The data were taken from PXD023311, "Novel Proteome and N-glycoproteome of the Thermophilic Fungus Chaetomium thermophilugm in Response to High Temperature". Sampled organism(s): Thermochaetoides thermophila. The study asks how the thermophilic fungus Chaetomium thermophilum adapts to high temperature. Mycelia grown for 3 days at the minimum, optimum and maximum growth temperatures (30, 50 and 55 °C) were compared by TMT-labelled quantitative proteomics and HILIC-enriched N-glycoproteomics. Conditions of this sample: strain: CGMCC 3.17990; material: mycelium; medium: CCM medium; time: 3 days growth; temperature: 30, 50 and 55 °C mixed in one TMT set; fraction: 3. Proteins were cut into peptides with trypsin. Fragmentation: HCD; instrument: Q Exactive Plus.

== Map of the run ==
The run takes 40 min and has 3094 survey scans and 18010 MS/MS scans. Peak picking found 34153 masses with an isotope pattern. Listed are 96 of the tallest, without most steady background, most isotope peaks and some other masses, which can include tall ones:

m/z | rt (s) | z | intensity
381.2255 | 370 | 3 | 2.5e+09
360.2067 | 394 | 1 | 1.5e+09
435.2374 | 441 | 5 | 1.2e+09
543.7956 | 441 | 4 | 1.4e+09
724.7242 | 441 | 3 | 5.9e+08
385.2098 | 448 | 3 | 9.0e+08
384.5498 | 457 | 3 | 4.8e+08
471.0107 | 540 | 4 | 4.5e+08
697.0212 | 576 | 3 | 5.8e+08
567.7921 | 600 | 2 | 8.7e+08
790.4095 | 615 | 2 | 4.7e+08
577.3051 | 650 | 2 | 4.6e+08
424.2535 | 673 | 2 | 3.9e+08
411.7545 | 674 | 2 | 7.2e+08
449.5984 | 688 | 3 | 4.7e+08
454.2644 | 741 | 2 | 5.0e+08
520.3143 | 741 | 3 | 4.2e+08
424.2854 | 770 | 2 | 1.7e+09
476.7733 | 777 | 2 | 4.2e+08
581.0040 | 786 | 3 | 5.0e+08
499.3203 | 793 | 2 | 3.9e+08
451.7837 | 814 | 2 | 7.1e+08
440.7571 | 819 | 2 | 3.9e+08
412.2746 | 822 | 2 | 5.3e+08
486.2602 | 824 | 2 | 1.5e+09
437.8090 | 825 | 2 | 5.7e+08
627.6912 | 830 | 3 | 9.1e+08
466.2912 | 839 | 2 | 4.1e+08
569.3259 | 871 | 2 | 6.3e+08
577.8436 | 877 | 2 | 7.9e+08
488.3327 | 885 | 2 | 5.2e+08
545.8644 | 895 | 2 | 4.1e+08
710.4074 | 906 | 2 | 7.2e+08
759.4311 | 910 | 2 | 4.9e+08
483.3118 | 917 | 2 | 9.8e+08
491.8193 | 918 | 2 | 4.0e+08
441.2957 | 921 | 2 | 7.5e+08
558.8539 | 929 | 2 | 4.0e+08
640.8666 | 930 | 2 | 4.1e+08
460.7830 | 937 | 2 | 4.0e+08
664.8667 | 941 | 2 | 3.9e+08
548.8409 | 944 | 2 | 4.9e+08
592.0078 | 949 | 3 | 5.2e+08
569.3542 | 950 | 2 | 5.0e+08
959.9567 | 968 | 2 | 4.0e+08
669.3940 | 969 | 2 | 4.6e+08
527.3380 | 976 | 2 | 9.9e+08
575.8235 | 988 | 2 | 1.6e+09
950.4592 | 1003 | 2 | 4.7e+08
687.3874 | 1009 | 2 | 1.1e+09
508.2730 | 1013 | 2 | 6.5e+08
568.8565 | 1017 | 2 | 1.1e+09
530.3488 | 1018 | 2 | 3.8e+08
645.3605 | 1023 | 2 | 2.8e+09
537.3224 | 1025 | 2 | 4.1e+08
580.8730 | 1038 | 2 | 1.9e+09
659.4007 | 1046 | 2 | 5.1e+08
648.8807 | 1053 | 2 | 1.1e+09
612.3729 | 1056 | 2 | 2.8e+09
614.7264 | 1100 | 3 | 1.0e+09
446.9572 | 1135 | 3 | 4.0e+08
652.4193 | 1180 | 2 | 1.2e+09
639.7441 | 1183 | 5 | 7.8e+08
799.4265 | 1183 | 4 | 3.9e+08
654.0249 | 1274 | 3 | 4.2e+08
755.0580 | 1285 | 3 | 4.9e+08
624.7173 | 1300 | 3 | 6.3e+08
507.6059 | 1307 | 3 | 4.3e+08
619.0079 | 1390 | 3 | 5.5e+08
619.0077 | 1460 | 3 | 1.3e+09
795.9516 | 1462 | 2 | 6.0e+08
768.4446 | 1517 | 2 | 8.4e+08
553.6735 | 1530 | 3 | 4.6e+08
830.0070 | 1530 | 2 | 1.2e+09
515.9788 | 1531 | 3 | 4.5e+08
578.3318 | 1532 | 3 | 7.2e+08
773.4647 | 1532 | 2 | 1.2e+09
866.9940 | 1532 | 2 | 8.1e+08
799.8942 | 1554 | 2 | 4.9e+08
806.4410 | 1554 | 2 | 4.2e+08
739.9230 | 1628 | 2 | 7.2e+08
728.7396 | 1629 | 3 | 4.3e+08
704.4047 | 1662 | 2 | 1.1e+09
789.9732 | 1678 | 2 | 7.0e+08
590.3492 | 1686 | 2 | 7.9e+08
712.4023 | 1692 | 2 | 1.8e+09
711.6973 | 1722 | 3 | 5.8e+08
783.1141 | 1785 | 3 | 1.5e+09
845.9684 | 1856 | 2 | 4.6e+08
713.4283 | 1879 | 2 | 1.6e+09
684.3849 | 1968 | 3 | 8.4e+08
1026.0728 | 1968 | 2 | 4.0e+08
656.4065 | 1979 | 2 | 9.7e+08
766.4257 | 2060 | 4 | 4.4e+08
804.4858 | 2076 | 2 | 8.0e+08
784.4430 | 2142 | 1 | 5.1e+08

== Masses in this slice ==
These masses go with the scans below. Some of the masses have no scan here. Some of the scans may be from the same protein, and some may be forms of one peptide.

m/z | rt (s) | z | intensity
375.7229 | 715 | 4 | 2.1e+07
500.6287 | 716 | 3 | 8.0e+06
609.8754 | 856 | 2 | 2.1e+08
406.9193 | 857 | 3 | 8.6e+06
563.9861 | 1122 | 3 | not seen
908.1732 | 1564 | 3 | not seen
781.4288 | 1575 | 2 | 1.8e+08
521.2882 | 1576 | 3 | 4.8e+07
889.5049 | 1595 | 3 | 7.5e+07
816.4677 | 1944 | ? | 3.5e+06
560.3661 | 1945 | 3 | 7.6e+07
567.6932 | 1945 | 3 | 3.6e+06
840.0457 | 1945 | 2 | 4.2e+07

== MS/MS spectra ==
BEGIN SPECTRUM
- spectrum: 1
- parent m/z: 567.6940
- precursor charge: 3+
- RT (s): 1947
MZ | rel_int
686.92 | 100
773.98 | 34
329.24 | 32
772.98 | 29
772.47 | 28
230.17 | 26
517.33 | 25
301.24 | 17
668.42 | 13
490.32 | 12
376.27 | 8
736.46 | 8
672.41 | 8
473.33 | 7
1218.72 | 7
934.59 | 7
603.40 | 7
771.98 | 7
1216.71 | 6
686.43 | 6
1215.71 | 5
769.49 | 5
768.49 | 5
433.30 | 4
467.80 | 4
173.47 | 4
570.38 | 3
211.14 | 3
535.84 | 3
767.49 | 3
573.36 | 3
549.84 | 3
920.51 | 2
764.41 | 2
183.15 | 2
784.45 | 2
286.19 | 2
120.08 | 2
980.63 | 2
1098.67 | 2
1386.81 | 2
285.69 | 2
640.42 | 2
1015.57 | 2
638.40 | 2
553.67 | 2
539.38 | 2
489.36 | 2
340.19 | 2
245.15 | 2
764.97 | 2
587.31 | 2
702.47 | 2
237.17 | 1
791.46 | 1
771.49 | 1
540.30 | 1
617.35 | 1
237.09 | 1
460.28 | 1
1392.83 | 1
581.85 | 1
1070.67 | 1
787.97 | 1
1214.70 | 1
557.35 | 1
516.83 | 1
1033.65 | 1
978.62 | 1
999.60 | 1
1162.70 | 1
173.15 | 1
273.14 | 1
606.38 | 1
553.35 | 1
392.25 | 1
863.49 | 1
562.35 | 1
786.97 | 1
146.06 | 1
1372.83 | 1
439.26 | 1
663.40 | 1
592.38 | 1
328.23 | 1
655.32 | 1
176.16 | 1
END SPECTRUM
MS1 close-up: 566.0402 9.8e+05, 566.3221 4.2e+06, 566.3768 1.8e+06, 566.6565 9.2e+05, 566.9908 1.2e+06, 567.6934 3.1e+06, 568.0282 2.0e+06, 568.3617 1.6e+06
Putative peptide: unknown

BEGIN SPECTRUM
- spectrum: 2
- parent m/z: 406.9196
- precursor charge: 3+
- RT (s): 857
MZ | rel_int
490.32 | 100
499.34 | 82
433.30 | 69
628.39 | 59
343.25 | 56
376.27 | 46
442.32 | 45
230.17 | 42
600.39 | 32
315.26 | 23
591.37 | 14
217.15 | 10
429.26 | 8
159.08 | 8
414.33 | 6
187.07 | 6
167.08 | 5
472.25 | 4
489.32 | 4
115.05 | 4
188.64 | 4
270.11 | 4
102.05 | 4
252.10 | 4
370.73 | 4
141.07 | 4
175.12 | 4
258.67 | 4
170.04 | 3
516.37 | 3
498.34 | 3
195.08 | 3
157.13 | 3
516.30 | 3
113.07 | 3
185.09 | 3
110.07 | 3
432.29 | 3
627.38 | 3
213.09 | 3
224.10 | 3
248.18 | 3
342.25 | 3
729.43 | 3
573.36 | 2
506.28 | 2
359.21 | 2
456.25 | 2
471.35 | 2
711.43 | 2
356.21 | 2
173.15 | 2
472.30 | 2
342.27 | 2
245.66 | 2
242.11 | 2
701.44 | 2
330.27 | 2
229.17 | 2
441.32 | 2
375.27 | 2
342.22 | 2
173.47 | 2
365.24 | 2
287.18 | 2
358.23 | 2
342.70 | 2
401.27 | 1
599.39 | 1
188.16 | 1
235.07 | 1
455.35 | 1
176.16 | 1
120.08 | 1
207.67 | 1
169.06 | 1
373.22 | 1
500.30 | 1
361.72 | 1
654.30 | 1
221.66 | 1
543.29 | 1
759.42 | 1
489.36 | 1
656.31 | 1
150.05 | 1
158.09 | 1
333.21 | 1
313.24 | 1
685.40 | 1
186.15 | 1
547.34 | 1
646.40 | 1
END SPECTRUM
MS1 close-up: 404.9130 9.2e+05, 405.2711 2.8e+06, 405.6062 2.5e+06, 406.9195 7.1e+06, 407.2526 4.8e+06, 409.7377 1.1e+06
Putative peptide: (tmt)-IVGETGGK(tmt)
Reliability: 99%
Peaks accounted for: y3 (490.32), b3 (499.34), y2 (433.30), b4 (628.39), b1 (343.25), y1 (376.27), b2 (442.32), cleaved tag (230.17), a4 (600.39), a1 (315.26), y4 (591.37), y2²⁺ (217.15), internal TG (159.08), a2 (414.33), internal GE (187.07), internal GG (115.05), y1²⁺ (188.64), immonium E (102.05), internal TG-H2O (141.07), b5 (729.43), y4-H2O (573.36), a3 (471.35), b5-H2O (711.43), y3²⁺ (245.66), a5 (701.44), y4-H2O²⁺ (287.18), internal GE-H2O (169.06), y6-H2O (759.42)

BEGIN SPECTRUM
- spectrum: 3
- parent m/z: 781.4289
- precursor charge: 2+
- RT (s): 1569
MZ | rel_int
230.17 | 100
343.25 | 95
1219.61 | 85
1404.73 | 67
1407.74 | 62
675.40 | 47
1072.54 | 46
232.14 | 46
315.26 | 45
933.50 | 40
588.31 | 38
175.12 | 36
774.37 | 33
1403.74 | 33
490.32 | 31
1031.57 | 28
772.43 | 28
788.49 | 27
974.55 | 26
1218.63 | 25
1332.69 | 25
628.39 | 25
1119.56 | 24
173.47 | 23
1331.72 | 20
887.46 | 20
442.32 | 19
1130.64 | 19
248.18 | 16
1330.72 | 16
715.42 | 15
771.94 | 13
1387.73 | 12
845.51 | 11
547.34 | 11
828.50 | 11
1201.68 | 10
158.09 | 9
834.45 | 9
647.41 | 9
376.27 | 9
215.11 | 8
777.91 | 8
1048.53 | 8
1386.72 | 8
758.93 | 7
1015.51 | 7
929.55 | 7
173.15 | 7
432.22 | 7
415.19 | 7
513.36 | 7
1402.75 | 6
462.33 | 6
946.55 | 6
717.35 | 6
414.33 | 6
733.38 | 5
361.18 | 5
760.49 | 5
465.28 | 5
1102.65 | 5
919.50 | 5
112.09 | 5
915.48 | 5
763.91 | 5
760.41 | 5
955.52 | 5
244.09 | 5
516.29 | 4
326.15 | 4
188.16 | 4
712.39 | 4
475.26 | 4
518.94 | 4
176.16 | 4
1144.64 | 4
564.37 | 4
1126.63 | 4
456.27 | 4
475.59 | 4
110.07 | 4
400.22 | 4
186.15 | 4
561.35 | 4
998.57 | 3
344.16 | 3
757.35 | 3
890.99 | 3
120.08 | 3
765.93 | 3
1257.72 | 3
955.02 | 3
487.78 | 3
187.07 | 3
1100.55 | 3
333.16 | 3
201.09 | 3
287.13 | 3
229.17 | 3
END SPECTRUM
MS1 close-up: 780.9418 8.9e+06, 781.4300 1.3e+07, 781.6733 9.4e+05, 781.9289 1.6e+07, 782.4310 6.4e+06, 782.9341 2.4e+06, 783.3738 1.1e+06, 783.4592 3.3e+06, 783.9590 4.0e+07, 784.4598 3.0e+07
Putative peptide: (tmt)-LFGQIGEGVAEGR
Reliability: 99%
Peaks accounted for: cleaved tag (230.17), b1 (343.25), y12 (1219.61), b4 (675.40), y11 (1072.54), y2 (232.14), a1 (315.26), y6 (588.31), y1 (175.12), y8 (774.37), b2 (490.32), b8 (1031.57), precursor-H2O²⁺ (772.43), b5 (788.49), b7 (974.55), b11 isotope (1331.72), y9 (887.46), b9 (1130.64), b11 (1330.72), b12 (1387.73), b6 (845.51), b3 (547.34), b10 (1201.68), y1-NH3 (158.09), a4 (647.41), y2-NH3 (215.11), y10 (1015.51), y4 (432.22), y4-NH3 (415.19), a2 (462.33), a7 (946.55), y7 (717.35), y3 (361.18), a5 (760.49), a9 (1102.65), immonium R-NH3 (112.09), internal GEG (244.09), y3-NH3 (344.16), y8-NH3 (757.35), immonium F (120.08), internal GE (187.07), internal FGQ (333.16), internal AE (201.09)

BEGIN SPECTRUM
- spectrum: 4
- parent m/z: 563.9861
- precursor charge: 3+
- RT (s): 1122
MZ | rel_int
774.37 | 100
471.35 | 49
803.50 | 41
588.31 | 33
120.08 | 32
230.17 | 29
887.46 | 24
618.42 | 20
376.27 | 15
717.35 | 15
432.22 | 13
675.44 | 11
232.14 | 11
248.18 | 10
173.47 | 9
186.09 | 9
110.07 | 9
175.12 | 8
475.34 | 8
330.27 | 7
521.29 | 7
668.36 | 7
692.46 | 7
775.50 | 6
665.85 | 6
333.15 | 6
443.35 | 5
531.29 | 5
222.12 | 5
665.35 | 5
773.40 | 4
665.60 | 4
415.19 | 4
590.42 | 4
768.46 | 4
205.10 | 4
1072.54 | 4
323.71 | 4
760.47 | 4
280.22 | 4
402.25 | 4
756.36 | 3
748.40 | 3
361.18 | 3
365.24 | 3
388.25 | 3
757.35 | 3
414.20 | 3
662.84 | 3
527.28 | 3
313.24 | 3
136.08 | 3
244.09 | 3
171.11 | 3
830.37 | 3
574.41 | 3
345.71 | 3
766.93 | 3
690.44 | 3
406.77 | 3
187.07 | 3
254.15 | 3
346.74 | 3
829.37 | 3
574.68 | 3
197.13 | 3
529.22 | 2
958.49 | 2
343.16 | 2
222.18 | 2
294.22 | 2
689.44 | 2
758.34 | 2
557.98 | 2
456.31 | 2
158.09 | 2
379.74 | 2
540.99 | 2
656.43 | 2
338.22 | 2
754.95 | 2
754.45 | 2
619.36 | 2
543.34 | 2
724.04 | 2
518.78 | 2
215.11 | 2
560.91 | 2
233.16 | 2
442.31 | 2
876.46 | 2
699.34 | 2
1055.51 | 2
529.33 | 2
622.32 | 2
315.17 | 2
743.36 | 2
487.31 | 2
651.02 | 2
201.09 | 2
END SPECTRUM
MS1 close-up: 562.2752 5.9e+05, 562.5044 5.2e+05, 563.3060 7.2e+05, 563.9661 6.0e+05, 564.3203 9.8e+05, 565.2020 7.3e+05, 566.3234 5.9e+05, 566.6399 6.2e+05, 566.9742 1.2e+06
Against scan 3, the neutral mass is about 128.09 Da heavier. Shared peaks include that scan's y2, y3, y4, y6, y7, y8, y9 and y11. Moved by the same mass: that scan's b1 to 471.35 (b2 here), b2 to 618.42 (b3 here), b3 to 675.44 (b4 here), b4 to 803.50 (b5 here).
Putative peptide: K(tmt)LFGQIGEGVAEGR
Reliability: 99%
Peaks accounted for: y8 (774.37), b2 (471.35), b5 (803.50), y6 (588.31), immonium F (120.08), cleaved tag (230.17), y9 (887.46), b3 (618.42), y7 (717.35), y4 (432.22), b4 (675.44), y2 (232.14), internal GQ (186.09), y1 (175.12), a1 (330.27), internal FGQ (333.15), a2 (443.35), y5 (531.29), y4-NH3 (415.19), a3 (590.42), internal FG (205.10), y11 (1072.54), b5²⁺ (402.25), y8-H2O (756.36), y3 (361.18), y8-NH3 (757.35), internal GEG (244.09), internal IG (171.11), internal GE (187.07), internal GEGV (343.16), precursor-H2O³⁺ (557.98), y1-NH3 (158.09), b4²⁺ (338.22), y2-NH3 (215.11), y7-H2O (699.34), y11-NH3 (1055.51), b7²⁺ (487.31), internal AE (201.09)

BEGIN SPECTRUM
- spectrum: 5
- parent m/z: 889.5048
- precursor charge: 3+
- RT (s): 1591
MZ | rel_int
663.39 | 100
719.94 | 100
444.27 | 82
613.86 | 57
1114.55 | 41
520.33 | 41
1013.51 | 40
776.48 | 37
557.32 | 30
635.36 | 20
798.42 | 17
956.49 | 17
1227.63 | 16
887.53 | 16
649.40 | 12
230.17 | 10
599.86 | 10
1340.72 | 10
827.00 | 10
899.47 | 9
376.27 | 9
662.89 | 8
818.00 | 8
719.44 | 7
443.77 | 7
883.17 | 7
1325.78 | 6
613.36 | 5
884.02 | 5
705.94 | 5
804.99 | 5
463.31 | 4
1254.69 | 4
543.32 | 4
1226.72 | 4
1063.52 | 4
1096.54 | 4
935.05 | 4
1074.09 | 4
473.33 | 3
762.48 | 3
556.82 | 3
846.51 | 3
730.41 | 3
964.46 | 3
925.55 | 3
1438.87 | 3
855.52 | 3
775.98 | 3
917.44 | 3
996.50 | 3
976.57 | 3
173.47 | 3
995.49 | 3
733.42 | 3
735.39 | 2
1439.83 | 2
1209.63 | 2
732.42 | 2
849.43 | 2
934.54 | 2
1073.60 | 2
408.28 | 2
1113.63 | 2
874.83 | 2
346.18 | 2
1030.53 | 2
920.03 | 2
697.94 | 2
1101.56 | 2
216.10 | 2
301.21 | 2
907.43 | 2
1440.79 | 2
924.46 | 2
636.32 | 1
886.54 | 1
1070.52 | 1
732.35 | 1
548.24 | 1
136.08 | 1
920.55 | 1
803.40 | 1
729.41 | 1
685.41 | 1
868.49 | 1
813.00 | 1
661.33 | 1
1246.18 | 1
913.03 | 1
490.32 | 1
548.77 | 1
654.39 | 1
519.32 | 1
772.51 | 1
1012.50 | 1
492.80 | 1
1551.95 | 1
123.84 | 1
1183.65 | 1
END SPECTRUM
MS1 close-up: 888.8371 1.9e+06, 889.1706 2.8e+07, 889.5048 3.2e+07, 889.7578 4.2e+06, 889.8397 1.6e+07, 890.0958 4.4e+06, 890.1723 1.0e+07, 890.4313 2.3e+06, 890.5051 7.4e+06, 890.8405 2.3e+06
Putative peptide: (tmt)-ANK(tmt)DPELVLLTGGTYDGSK(tmt) picked at isotope +1
Reliability: 99%
Peaks accounted for: b8²⁺ (663.39), b9²⁺ (719.94), b4²⁺ (444.27), b7²⁺ (613.86), y9 (1114.55), y3 (520.33), y8 (1013.51), b10²⁺ (776.48), b6²⁺ (557.32), y4 (635.36), y5 (798.42), y7 (956.49), y10 (1227.63), b4 (887.53), cleaved tag (230.17), y11 (1340.72), b11²⁺ (827.00), y6 (899.47), y1 (376.27), b11-H2O²⁺ (818.00), precursor-H2O³⁺ (883.17), b8 (1325.78), b13²⁺ (884.02), y2 (463.31), b7 (1226.72), y9-H2O (1096.54), b14²⁺ isotope (935.05), b12-H2O²⁺ (846.51), b14-H2O²⁺ (925.55), b9 (1438.87), b12²⁺ (855.52), y8-H2O isotope (996.50), y8-H2O (995.49), y10-H2O (1209.63), b14²⁺ (934.54), b6 (1113.63), internal TGG (216.10), b1 (301.21), immonium Y (136.08), y9-H2O²⁺ (548.77), b8-H2O²⁺ (654.39), b3 (772.51), b5²⁺ (492.80), b10 (1551.95)

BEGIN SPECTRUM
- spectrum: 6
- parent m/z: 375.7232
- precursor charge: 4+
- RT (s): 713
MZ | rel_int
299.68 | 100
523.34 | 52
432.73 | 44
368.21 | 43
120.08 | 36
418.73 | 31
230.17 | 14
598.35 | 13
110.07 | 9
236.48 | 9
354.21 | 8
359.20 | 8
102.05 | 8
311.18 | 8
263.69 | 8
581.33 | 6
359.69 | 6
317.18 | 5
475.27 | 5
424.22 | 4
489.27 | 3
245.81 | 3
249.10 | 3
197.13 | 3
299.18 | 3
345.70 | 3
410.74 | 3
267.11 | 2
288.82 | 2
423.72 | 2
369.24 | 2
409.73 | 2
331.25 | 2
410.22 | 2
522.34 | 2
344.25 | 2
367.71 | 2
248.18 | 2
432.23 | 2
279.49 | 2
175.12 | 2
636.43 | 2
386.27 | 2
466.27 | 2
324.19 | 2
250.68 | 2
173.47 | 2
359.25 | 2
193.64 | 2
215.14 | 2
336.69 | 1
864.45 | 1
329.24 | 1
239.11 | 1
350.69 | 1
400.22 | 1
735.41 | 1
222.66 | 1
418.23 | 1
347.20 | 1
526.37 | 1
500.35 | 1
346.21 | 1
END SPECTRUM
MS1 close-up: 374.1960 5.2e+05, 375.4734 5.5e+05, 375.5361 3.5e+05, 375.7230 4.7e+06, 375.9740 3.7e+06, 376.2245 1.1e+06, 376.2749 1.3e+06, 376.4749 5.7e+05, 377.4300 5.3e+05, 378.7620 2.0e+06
Putative peptide: (tmt)-RPDHEIFK(tmt)
Reliability: 99%
Peaks accounted for: b3²⁺ (299.68), y2 (523.34), b5²⁺ (432.73), b4²⁺ (368.21), immonium F (120.08), cleaved tag (230.17), b3 (598.35), immonium H (110.07), b4-H2O²⁺ (359.20), immonium E (102.05), b3-NH3 (581.33), b4-NH3²⁺ (359.69), b5-NH3²⁺ (424.22), b6²⁺ (489.27), b4³⁺ (245.81), internal HE-H2O (249.10), internal HE (267.11), b5³⁺ (288.82), b5-H2O²⁺ (423.72), y3 (636.43), b1 (386.27), y1-NH3 (359.25), b1²⁺ (193.64), b5 (864.45), internal HE-CO (239.11), b4 (735.41)

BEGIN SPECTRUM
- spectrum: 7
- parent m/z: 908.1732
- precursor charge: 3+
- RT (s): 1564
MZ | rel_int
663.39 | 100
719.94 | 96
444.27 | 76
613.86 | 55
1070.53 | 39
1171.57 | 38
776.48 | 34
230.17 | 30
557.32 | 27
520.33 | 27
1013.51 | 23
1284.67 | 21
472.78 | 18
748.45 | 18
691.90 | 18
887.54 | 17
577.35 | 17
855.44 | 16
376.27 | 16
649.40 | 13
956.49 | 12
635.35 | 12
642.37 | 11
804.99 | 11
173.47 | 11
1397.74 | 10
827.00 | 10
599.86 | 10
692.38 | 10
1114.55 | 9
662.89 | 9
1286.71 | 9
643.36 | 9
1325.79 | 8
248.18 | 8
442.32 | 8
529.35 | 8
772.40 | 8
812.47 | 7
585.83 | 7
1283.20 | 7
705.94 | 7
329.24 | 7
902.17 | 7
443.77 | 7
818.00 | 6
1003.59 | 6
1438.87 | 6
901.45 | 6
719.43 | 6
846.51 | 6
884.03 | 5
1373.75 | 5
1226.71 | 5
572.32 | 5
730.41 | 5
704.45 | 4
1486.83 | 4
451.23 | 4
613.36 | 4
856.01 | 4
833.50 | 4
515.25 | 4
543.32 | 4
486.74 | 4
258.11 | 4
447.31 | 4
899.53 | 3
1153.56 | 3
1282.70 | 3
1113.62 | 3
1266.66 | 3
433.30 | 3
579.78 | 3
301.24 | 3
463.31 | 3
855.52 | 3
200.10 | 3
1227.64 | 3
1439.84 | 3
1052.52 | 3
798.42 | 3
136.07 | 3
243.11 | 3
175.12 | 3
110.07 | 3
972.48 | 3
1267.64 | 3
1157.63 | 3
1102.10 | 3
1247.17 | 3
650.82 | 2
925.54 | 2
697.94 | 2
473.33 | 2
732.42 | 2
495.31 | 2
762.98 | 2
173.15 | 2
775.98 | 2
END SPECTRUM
Putative peptide: (tmt)-ANK(tmt)DPELVLLTGGTYD(cam)GSK(tmt)
Reliability: 65%
Other contenders: anything else, 35%
Peaks accounted for: b8²⁺ (663.39), b9²⁺ (719.94), b4²⁺ (444.27), b7²⁺ (613.86), y8 (1070.53), y9 (1171.57), b10²⁺ (776.48), cleaved tag (230.17), b6²⁺ (557.32), y3 (520.33), y7 (1013.51), y10 (1284.67), b4 (887.54), y5 (855.44), y1 (376.27), y6 (956.49), y11 (1397.74), b11²⁺ (827.00), y4 (692.38), b8 (1325.79), precursor-H2O³⁺ (902.17), b11-H2O²⁺ (818.00), b9 (1438.87), b12-H2O²⁺ (846.51), b13²⁺ (884.03), b7 (1226.71), b12²⁺ isotope (856.01), y9-H2O (1153.56), b6 (1113.62), y10-H2O (1266.66), y2 (463.31), b12²⁺ (855.52), y8-H2O (1052.52), immonium Y (136.07), y10-NH3 (1267.64), b16²⁺ (1102.10), b14-H2O²⁺ (925.54)

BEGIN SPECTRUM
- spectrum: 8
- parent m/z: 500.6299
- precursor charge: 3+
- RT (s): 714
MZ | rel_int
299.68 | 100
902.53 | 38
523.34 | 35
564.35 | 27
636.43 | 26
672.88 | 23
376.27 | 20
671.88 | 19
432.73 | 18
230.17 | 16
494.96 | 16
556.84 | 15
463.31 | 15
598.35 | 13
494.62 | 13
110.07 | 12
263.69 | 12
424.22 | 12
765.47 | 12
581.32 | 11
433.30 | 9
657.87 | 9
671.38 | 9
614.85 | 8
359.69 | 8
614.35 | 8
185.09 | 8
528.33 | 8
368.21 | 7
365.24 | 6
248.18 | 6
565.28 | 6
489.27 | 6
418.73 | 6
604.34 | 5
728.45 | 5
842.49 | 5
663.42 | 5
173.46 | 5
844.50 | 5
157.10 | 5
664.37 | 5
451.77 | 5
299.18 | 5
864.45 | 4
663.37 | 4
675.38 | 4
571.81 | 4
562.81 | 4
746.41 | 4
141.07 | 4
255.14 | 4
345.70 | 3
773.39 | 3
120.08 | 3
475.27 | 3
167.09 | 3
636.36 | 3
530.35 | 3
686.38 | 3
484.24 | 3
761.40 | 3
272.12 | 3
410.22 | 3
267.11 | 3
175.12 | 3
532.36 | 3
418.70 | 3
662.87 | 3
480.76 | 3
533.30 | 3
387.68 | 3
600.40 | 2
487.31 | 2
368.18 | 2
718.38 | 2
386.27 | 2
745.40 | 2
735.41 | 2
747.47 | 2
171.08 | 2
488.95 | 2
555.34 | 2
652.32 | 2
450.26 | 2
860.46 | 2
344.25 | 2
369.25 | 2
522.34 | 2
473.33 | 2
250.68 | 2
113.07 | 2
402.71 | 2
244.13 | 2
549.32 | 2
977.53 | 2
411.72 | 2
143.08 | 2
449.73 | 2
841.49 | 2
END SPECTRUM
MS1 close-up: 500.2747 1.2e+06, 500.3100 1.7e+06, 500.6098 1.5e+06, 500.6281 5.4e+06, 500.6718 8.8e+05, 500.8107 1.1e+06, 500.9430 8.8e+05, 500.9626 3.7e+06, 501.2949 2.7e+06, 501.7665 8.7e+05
Same neutral mass as scan 6, at another charge and at about the same time. Shared peaks include scan 6's b3²⁺, b4, b4²⁺, b5, b5²⁺, b6²⁺, y2 and y3.
Putative peptide: (tmt)-RPDHEIFK(tmt)
Reliability: 99%
Peaks accounted for: b3²⁺ (299.68), y5 (902.53), y2 (523.34), y3 (636.43), y1 (376.27), b5²⁺ (432.73), cleaved tag (230.17), precursor-NH3³⁺ (494.96), b3 (598.35), precursor-H2O³⁺ (494.62), immonium H (110.07), b5-NH3²⁺ (424.22), y4 (765.47), b3-NH3 (581.32), b4-NH3²⁺ (359.69), b4²⁺ (368.21), b6²⁺ (489.27), y5²⁺ (451.77), b5 (864.45), b7²⁺ (562.81), immonium F (120.08), internal HE (267.11), b6-NH3²⁺ (480.76), b4-NH3 (718.38), b1 (386.27), b4 (735.41), b6 (977.53)

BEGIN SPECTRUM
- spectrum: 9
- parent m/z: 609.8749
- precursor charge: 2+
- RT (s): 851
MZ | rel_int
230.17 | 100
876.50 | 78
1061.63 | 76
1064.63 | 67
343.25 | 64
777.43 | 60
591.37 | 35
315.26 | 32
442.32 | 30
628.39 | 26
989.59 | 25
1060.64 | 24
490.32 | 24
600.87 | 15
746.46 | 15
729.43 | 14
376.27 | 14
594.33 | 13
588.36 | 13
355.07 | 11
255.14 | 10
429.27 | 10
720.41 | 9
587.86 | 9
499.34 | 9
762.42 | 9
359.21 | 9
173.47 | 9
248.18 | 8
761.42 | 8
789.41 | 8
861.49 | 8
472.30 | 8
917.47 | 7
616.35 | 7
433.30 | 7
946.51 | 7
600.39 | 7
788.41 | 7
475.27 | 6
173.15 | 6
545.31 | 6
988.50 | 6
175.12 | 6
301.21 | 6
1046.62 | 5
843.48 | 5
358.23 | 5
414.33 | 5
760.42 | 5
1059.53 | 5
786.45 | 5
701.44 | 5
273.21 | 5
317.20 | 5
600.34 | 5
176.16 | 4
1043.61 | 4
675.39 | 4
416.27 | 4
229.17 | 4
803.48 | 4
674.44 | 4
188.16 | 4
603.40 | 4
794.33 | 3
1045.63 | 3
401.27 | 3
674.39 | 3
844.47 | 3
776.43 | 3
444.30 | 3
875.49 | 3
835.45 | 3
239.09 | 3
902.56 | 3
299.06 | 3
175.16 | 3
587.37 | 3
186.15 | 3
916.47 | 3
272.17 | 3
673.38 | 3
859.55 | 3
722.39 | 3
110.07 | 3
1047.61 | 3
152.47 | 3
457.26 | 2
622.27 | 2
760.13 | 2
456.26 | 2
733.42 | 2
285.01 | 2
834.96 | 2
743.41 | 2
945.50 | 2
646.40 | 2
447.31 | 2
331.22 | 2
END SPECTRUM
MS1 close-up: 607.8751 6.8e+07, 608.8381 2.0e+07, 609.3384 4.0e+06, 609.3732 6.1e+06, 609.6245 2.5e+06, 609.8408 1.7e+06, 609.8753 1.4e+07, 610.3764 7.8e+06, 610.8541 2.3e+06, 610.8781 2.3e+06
Same neutral mass as scan 2, in a different charge state and at about the same time. Shared peaks include that scan's b2, b3, b4, b5, y1, y2, y3 and y4.
Putative peptide: (tmt)-IVGETGGK(tmt)
Reliability: 99%
Peaks accounted for: cleaved tag (230.17), y7 (876.50), b1 (343.25), y6 (777.43), y4 (591.37), a1 (315.26), b2 (442.32), b4 (628.39), y3 (490.32), precursor-H2O²⁺ (600.87), b5 (729.43), y1 (376.27), y5 (720.41), b3 (499.34), y2 (433.30), a4 (600.39), b7 (843.48), a2 (414.33), b6 (786.45), a5 (701.44), y2-NH3 (416.27)

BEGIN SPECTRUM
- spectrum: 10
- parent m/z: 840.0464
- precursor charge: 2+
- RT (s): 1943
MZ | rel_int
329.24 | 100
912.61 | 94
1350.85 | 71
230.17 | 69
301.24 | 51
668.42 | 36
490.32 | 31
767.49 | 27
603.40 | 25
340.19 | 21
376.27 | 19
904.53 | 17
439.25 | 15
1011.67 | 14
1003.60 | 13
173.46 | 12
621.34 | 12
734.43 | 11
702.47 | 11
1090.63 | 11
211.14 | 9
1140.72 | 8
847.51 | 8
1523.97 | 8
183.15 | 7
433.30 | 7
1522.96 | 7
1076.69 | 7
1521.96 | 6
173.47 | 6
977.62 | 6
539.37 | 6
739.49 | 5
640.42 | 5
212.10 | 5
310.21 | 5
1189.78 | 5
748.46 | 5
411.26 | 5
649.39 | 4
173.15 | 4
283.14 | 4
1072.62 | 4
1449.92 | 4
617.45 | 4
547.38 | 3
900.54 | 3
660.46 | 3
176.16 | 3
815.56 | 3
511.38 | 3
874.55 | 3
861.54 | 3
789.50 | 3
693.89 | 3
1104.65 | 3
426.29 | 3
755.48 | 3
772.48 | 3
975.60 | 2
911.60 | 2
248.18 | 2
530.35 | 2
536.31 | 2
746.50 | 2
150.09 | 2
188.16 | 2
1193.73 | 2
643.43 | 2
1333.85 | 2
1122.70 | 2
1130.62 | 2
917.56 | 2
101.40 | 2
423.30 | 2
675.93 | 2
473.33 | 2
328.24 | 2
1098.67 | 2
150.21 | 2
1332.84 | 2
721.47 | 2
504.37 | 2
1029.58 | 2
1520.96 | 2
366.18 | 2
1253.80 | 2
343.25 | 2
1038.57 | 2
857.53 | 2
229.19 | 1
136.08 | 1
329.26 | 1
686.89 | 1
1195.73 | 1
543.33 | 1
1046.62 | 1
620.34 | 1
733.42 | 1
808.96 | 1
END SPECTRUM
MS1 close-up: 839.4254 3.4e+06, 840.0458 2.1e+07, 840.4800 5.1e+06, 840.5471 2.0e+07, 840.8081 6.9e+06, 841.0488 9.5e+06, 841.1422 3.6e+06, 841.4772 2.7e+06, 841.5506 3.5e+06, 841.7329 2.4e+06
Putative peptide: (tmt)-VPLEVPLVIGGK(tmt)
Reliability: 99%
Peaks accounted for: b1 (329.24), y7 (912.61), y11 (1350.85), cleaved tag (230.17), a1 (301.24), b4 (668.42), y3 (490.32), b5 (767.49), y4 (603.40), internal PLE (340.19), y1 (376.27), internal PLEV (439.25), y8 (1011.67), y5 (702.47), internal PL (211.14), y9 (1140.72), internal PL-CO (183.15), y2 (433.30), b8 (1076.69), b7 (977.62), b3 (539.37), a5 (739.49), a4 (640.42), internal VPL (310.21), b9 (1189.78), internal PLEVPL (649.39), y6 (815.56), a3 (511.38), b2 (426.29), internal PLEVP (536.31), y11-H2O isotope (1333.85), y9-H2O (1122.70), internal PLVI (423.30), y11²⁺ (675.93), y11-H2O (1332.84), y10 (1253.80)

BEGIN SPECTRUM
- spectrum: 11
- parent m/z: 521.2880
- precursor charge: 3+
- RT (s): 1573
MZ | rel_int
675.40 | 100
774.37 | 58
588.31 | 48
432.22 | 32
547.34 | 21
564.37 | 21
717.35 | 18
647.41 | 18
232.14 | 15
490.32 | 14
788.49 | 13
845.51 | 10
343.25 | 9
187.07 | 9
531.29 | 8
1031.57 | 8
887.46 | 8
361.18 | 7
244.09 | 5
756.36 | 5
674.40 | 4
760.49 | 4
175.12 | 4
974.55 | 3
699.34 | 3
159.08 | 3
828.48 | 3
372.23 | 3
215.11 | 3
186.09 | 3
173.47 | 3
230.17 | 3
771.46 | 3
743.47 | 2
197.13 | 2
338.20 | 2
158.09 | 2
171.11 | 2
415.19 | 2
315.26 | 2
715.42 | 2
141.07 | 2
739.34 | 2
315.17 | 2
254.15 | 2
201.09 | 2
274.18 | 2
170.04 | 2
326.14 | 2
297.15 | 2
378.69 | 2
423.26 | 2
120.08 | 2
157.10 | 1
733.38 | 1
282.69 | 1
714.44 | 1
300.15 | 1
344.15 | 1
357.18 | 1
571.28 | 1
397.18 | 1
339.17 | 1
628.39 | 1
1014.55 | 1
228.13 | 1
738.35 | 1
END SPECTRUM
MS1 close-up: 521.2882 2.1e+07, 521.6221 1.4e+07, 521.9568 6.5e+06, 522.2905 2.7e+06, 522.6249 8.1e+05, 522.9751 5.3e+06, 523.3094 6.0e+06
Same neutral mass as scan 3, at another charge and at about the same time. Shared peaks include that scan's y1, y2, y3, y4, y6, y7, y8 and y9.
Putative peptide: (tmt)-LFGQIGEGVAEGR
Reliability: 99%
Peaks accounted for: b4 (675.40), y8 (774.37), y6 (588.31), y4 (432.22), b3 (547.34), y7 (717.35), a4 (647.41), y2 (232.14), b2 (490.32), b5 (788.49), b6 (845.51), b1 (343.25), internal GE (187.07), y5 (531.29), b8 (1031.57), y9 (887.46), y3 (361.18), internal GEG (244.09), y8-H2O (756.36), a5 (760.49), y1 (175.12), b7 (974.55), y7-H2O (699.34), internal GE-CO (159.08), b6-NH3 (828.48), y2-NH3 (215.11), internal GQ (186.09), cleaved tag (230.17), b5-NH3 (771.46), y1-NH3 (158.09), internal IG (171.11), y4-NH3 (415.19), a1 (315.26), internal AE (201.09), y8-H2O²⁺ (378.69), immonium F (120.08), internal GV (157.10), internal IGE (300.15), y3-NH3 (344.15), internal IGEG (357.18), y6-NH3 (571.28), b8-NH3 (1014.55), internal GVA (228.13)

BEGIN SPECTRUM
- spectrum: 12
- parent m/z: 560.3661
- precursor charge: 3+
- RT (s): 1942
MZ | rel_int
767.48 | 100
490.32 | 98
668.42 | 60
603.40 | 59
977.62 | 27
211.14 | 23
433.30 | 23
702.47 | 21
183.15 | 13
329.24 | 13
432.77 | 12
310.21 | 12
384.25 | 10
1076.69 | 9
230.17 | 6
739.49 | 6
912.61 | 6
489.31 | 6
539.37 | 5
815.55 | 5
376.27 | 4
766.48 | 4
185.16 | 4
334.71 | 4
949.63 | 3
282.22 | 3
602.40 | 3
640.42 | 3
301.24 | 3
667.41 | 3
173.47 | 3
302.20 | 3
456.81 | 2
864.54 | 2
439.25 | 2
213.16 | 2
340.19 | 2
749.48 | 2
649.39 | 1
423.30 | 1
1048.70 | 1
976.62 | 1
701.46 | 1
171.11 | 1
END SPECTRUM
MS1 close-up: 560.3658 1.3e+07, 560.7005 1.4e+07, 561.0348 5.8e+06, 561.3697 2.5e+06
The same neutral mass as scan 10, in a different charge state and at about the same time. The peaks in common include scan 10's b8, y1, y2, y3, y4, y5, y6 and y7.
Putative peptide: (tmt)-VPLEVPLVIGGK(tmt)
Reliability: 99%
Peaks accounted for: b5 (767.48), y3 (490.32), b4 (668.42), y4 (603.40), b7 (977.62), internal PL (211.14), y2 (433.30), y5 (702.47), internal PL-CO (183.15), b1 (329.24), internal VPL (310.21), b8 (1076.69), cleaved tag (230.17), a5 (739.49), y7 (912.61), b3 (539.37), y6 (815.55), y1 (376.27), internal LV-CO (185.16), a7 (949.63), a4 (640.42), a1 (301.24), y11-NH3²⁺ (667.41), y4²⁺ (302.20), y7²⁺ (456.81), b6 (864.54), internal PLEV (439.25), internal LV (213.16), internal PLE (340.19), b5-H2O (749.48), internal PLEVPL (649.39), internal PLVI (423.30), a8 (1048.70), internal IG (171.11)

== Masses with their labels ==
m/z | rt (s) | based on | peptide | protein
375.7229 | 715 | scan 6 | (tmt)-RPDHEIFK(tmt) | L-glutamate gamma-semialdehyde dehydrogenase (G0SEX2)
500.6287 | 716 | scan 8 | (tmt)-RPDHEIFK(tmt) | L-glutamate gamma-semialdehyde dehydrogenase (G0SEX2)
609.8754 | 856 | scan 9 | (tmt)-IVGETGGK(tmt) | L-glutamate gamma-semialdehyde dehydrogenase (G0SEX2)
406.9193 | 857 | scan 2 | (tmt)-IVGETGGK(tmt) | L-glutamate gamma-semialdehyde dehydrogenase (G0SEX2)
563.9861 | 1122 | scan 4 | K(tmt)LFGQIGEGVAEGR | L-glutamate gamma-semialdehyde dehydrogenase (G0SEX2)
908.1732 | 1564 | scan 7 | (tmt)-ANK(tmt)DPELVLLTGGTYD(cam)GSK(tmt) (uncertain) | L-glutamate gamma-semialdehyde dehydrogenase (G0SEX2), if the peptide is right
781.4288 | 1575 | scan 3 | (tmt)-LFGQIGEGVAEGR | L-glutamate gamma-semialdehyde dehydrogenase (G0SEX2)
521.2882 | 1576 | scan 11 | (tmt)-LFGQIGEGVAEGR | L-glutamate gamma-semialdehyde dehydrogenase (G0SEX2)
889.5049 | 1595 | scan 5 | (tmt)-ANK(tmt)DPELVLLTGGTYDGSK(tmt) picked at isotope +1 | L-glutamate gamma-semialdehyde dehydrogenase (G0SEX2)
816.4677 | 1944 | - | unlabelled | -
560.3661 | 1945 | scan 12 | (tmt)-VPLEVPLVIGGK(tmt) | L-glutamate gamma-semialdehyde dehydrogenase (G0SEX2)
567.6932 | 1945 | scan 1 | unlabelled | -
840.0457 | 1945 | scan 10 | (tmt)-VPLEVPLVIGGK(tmt) | L-glutamate gamma-semialdehyde dehydrogenase (G0SEX2)

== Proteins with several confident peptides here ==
- Scans 2, 3, 4, 5, 6, 8, 9, 10, 11 and 12: 6 peptides of L-glutamate gamma-semialdehyde dehydrogenase (CTHT_0060010, G0SEX2, Chaetomium thermophilum). These scans cover residues 42-53, 277-290, 297-304, 392-410 and 423-430 of its 1051 residues. Scan 7 may belong here too.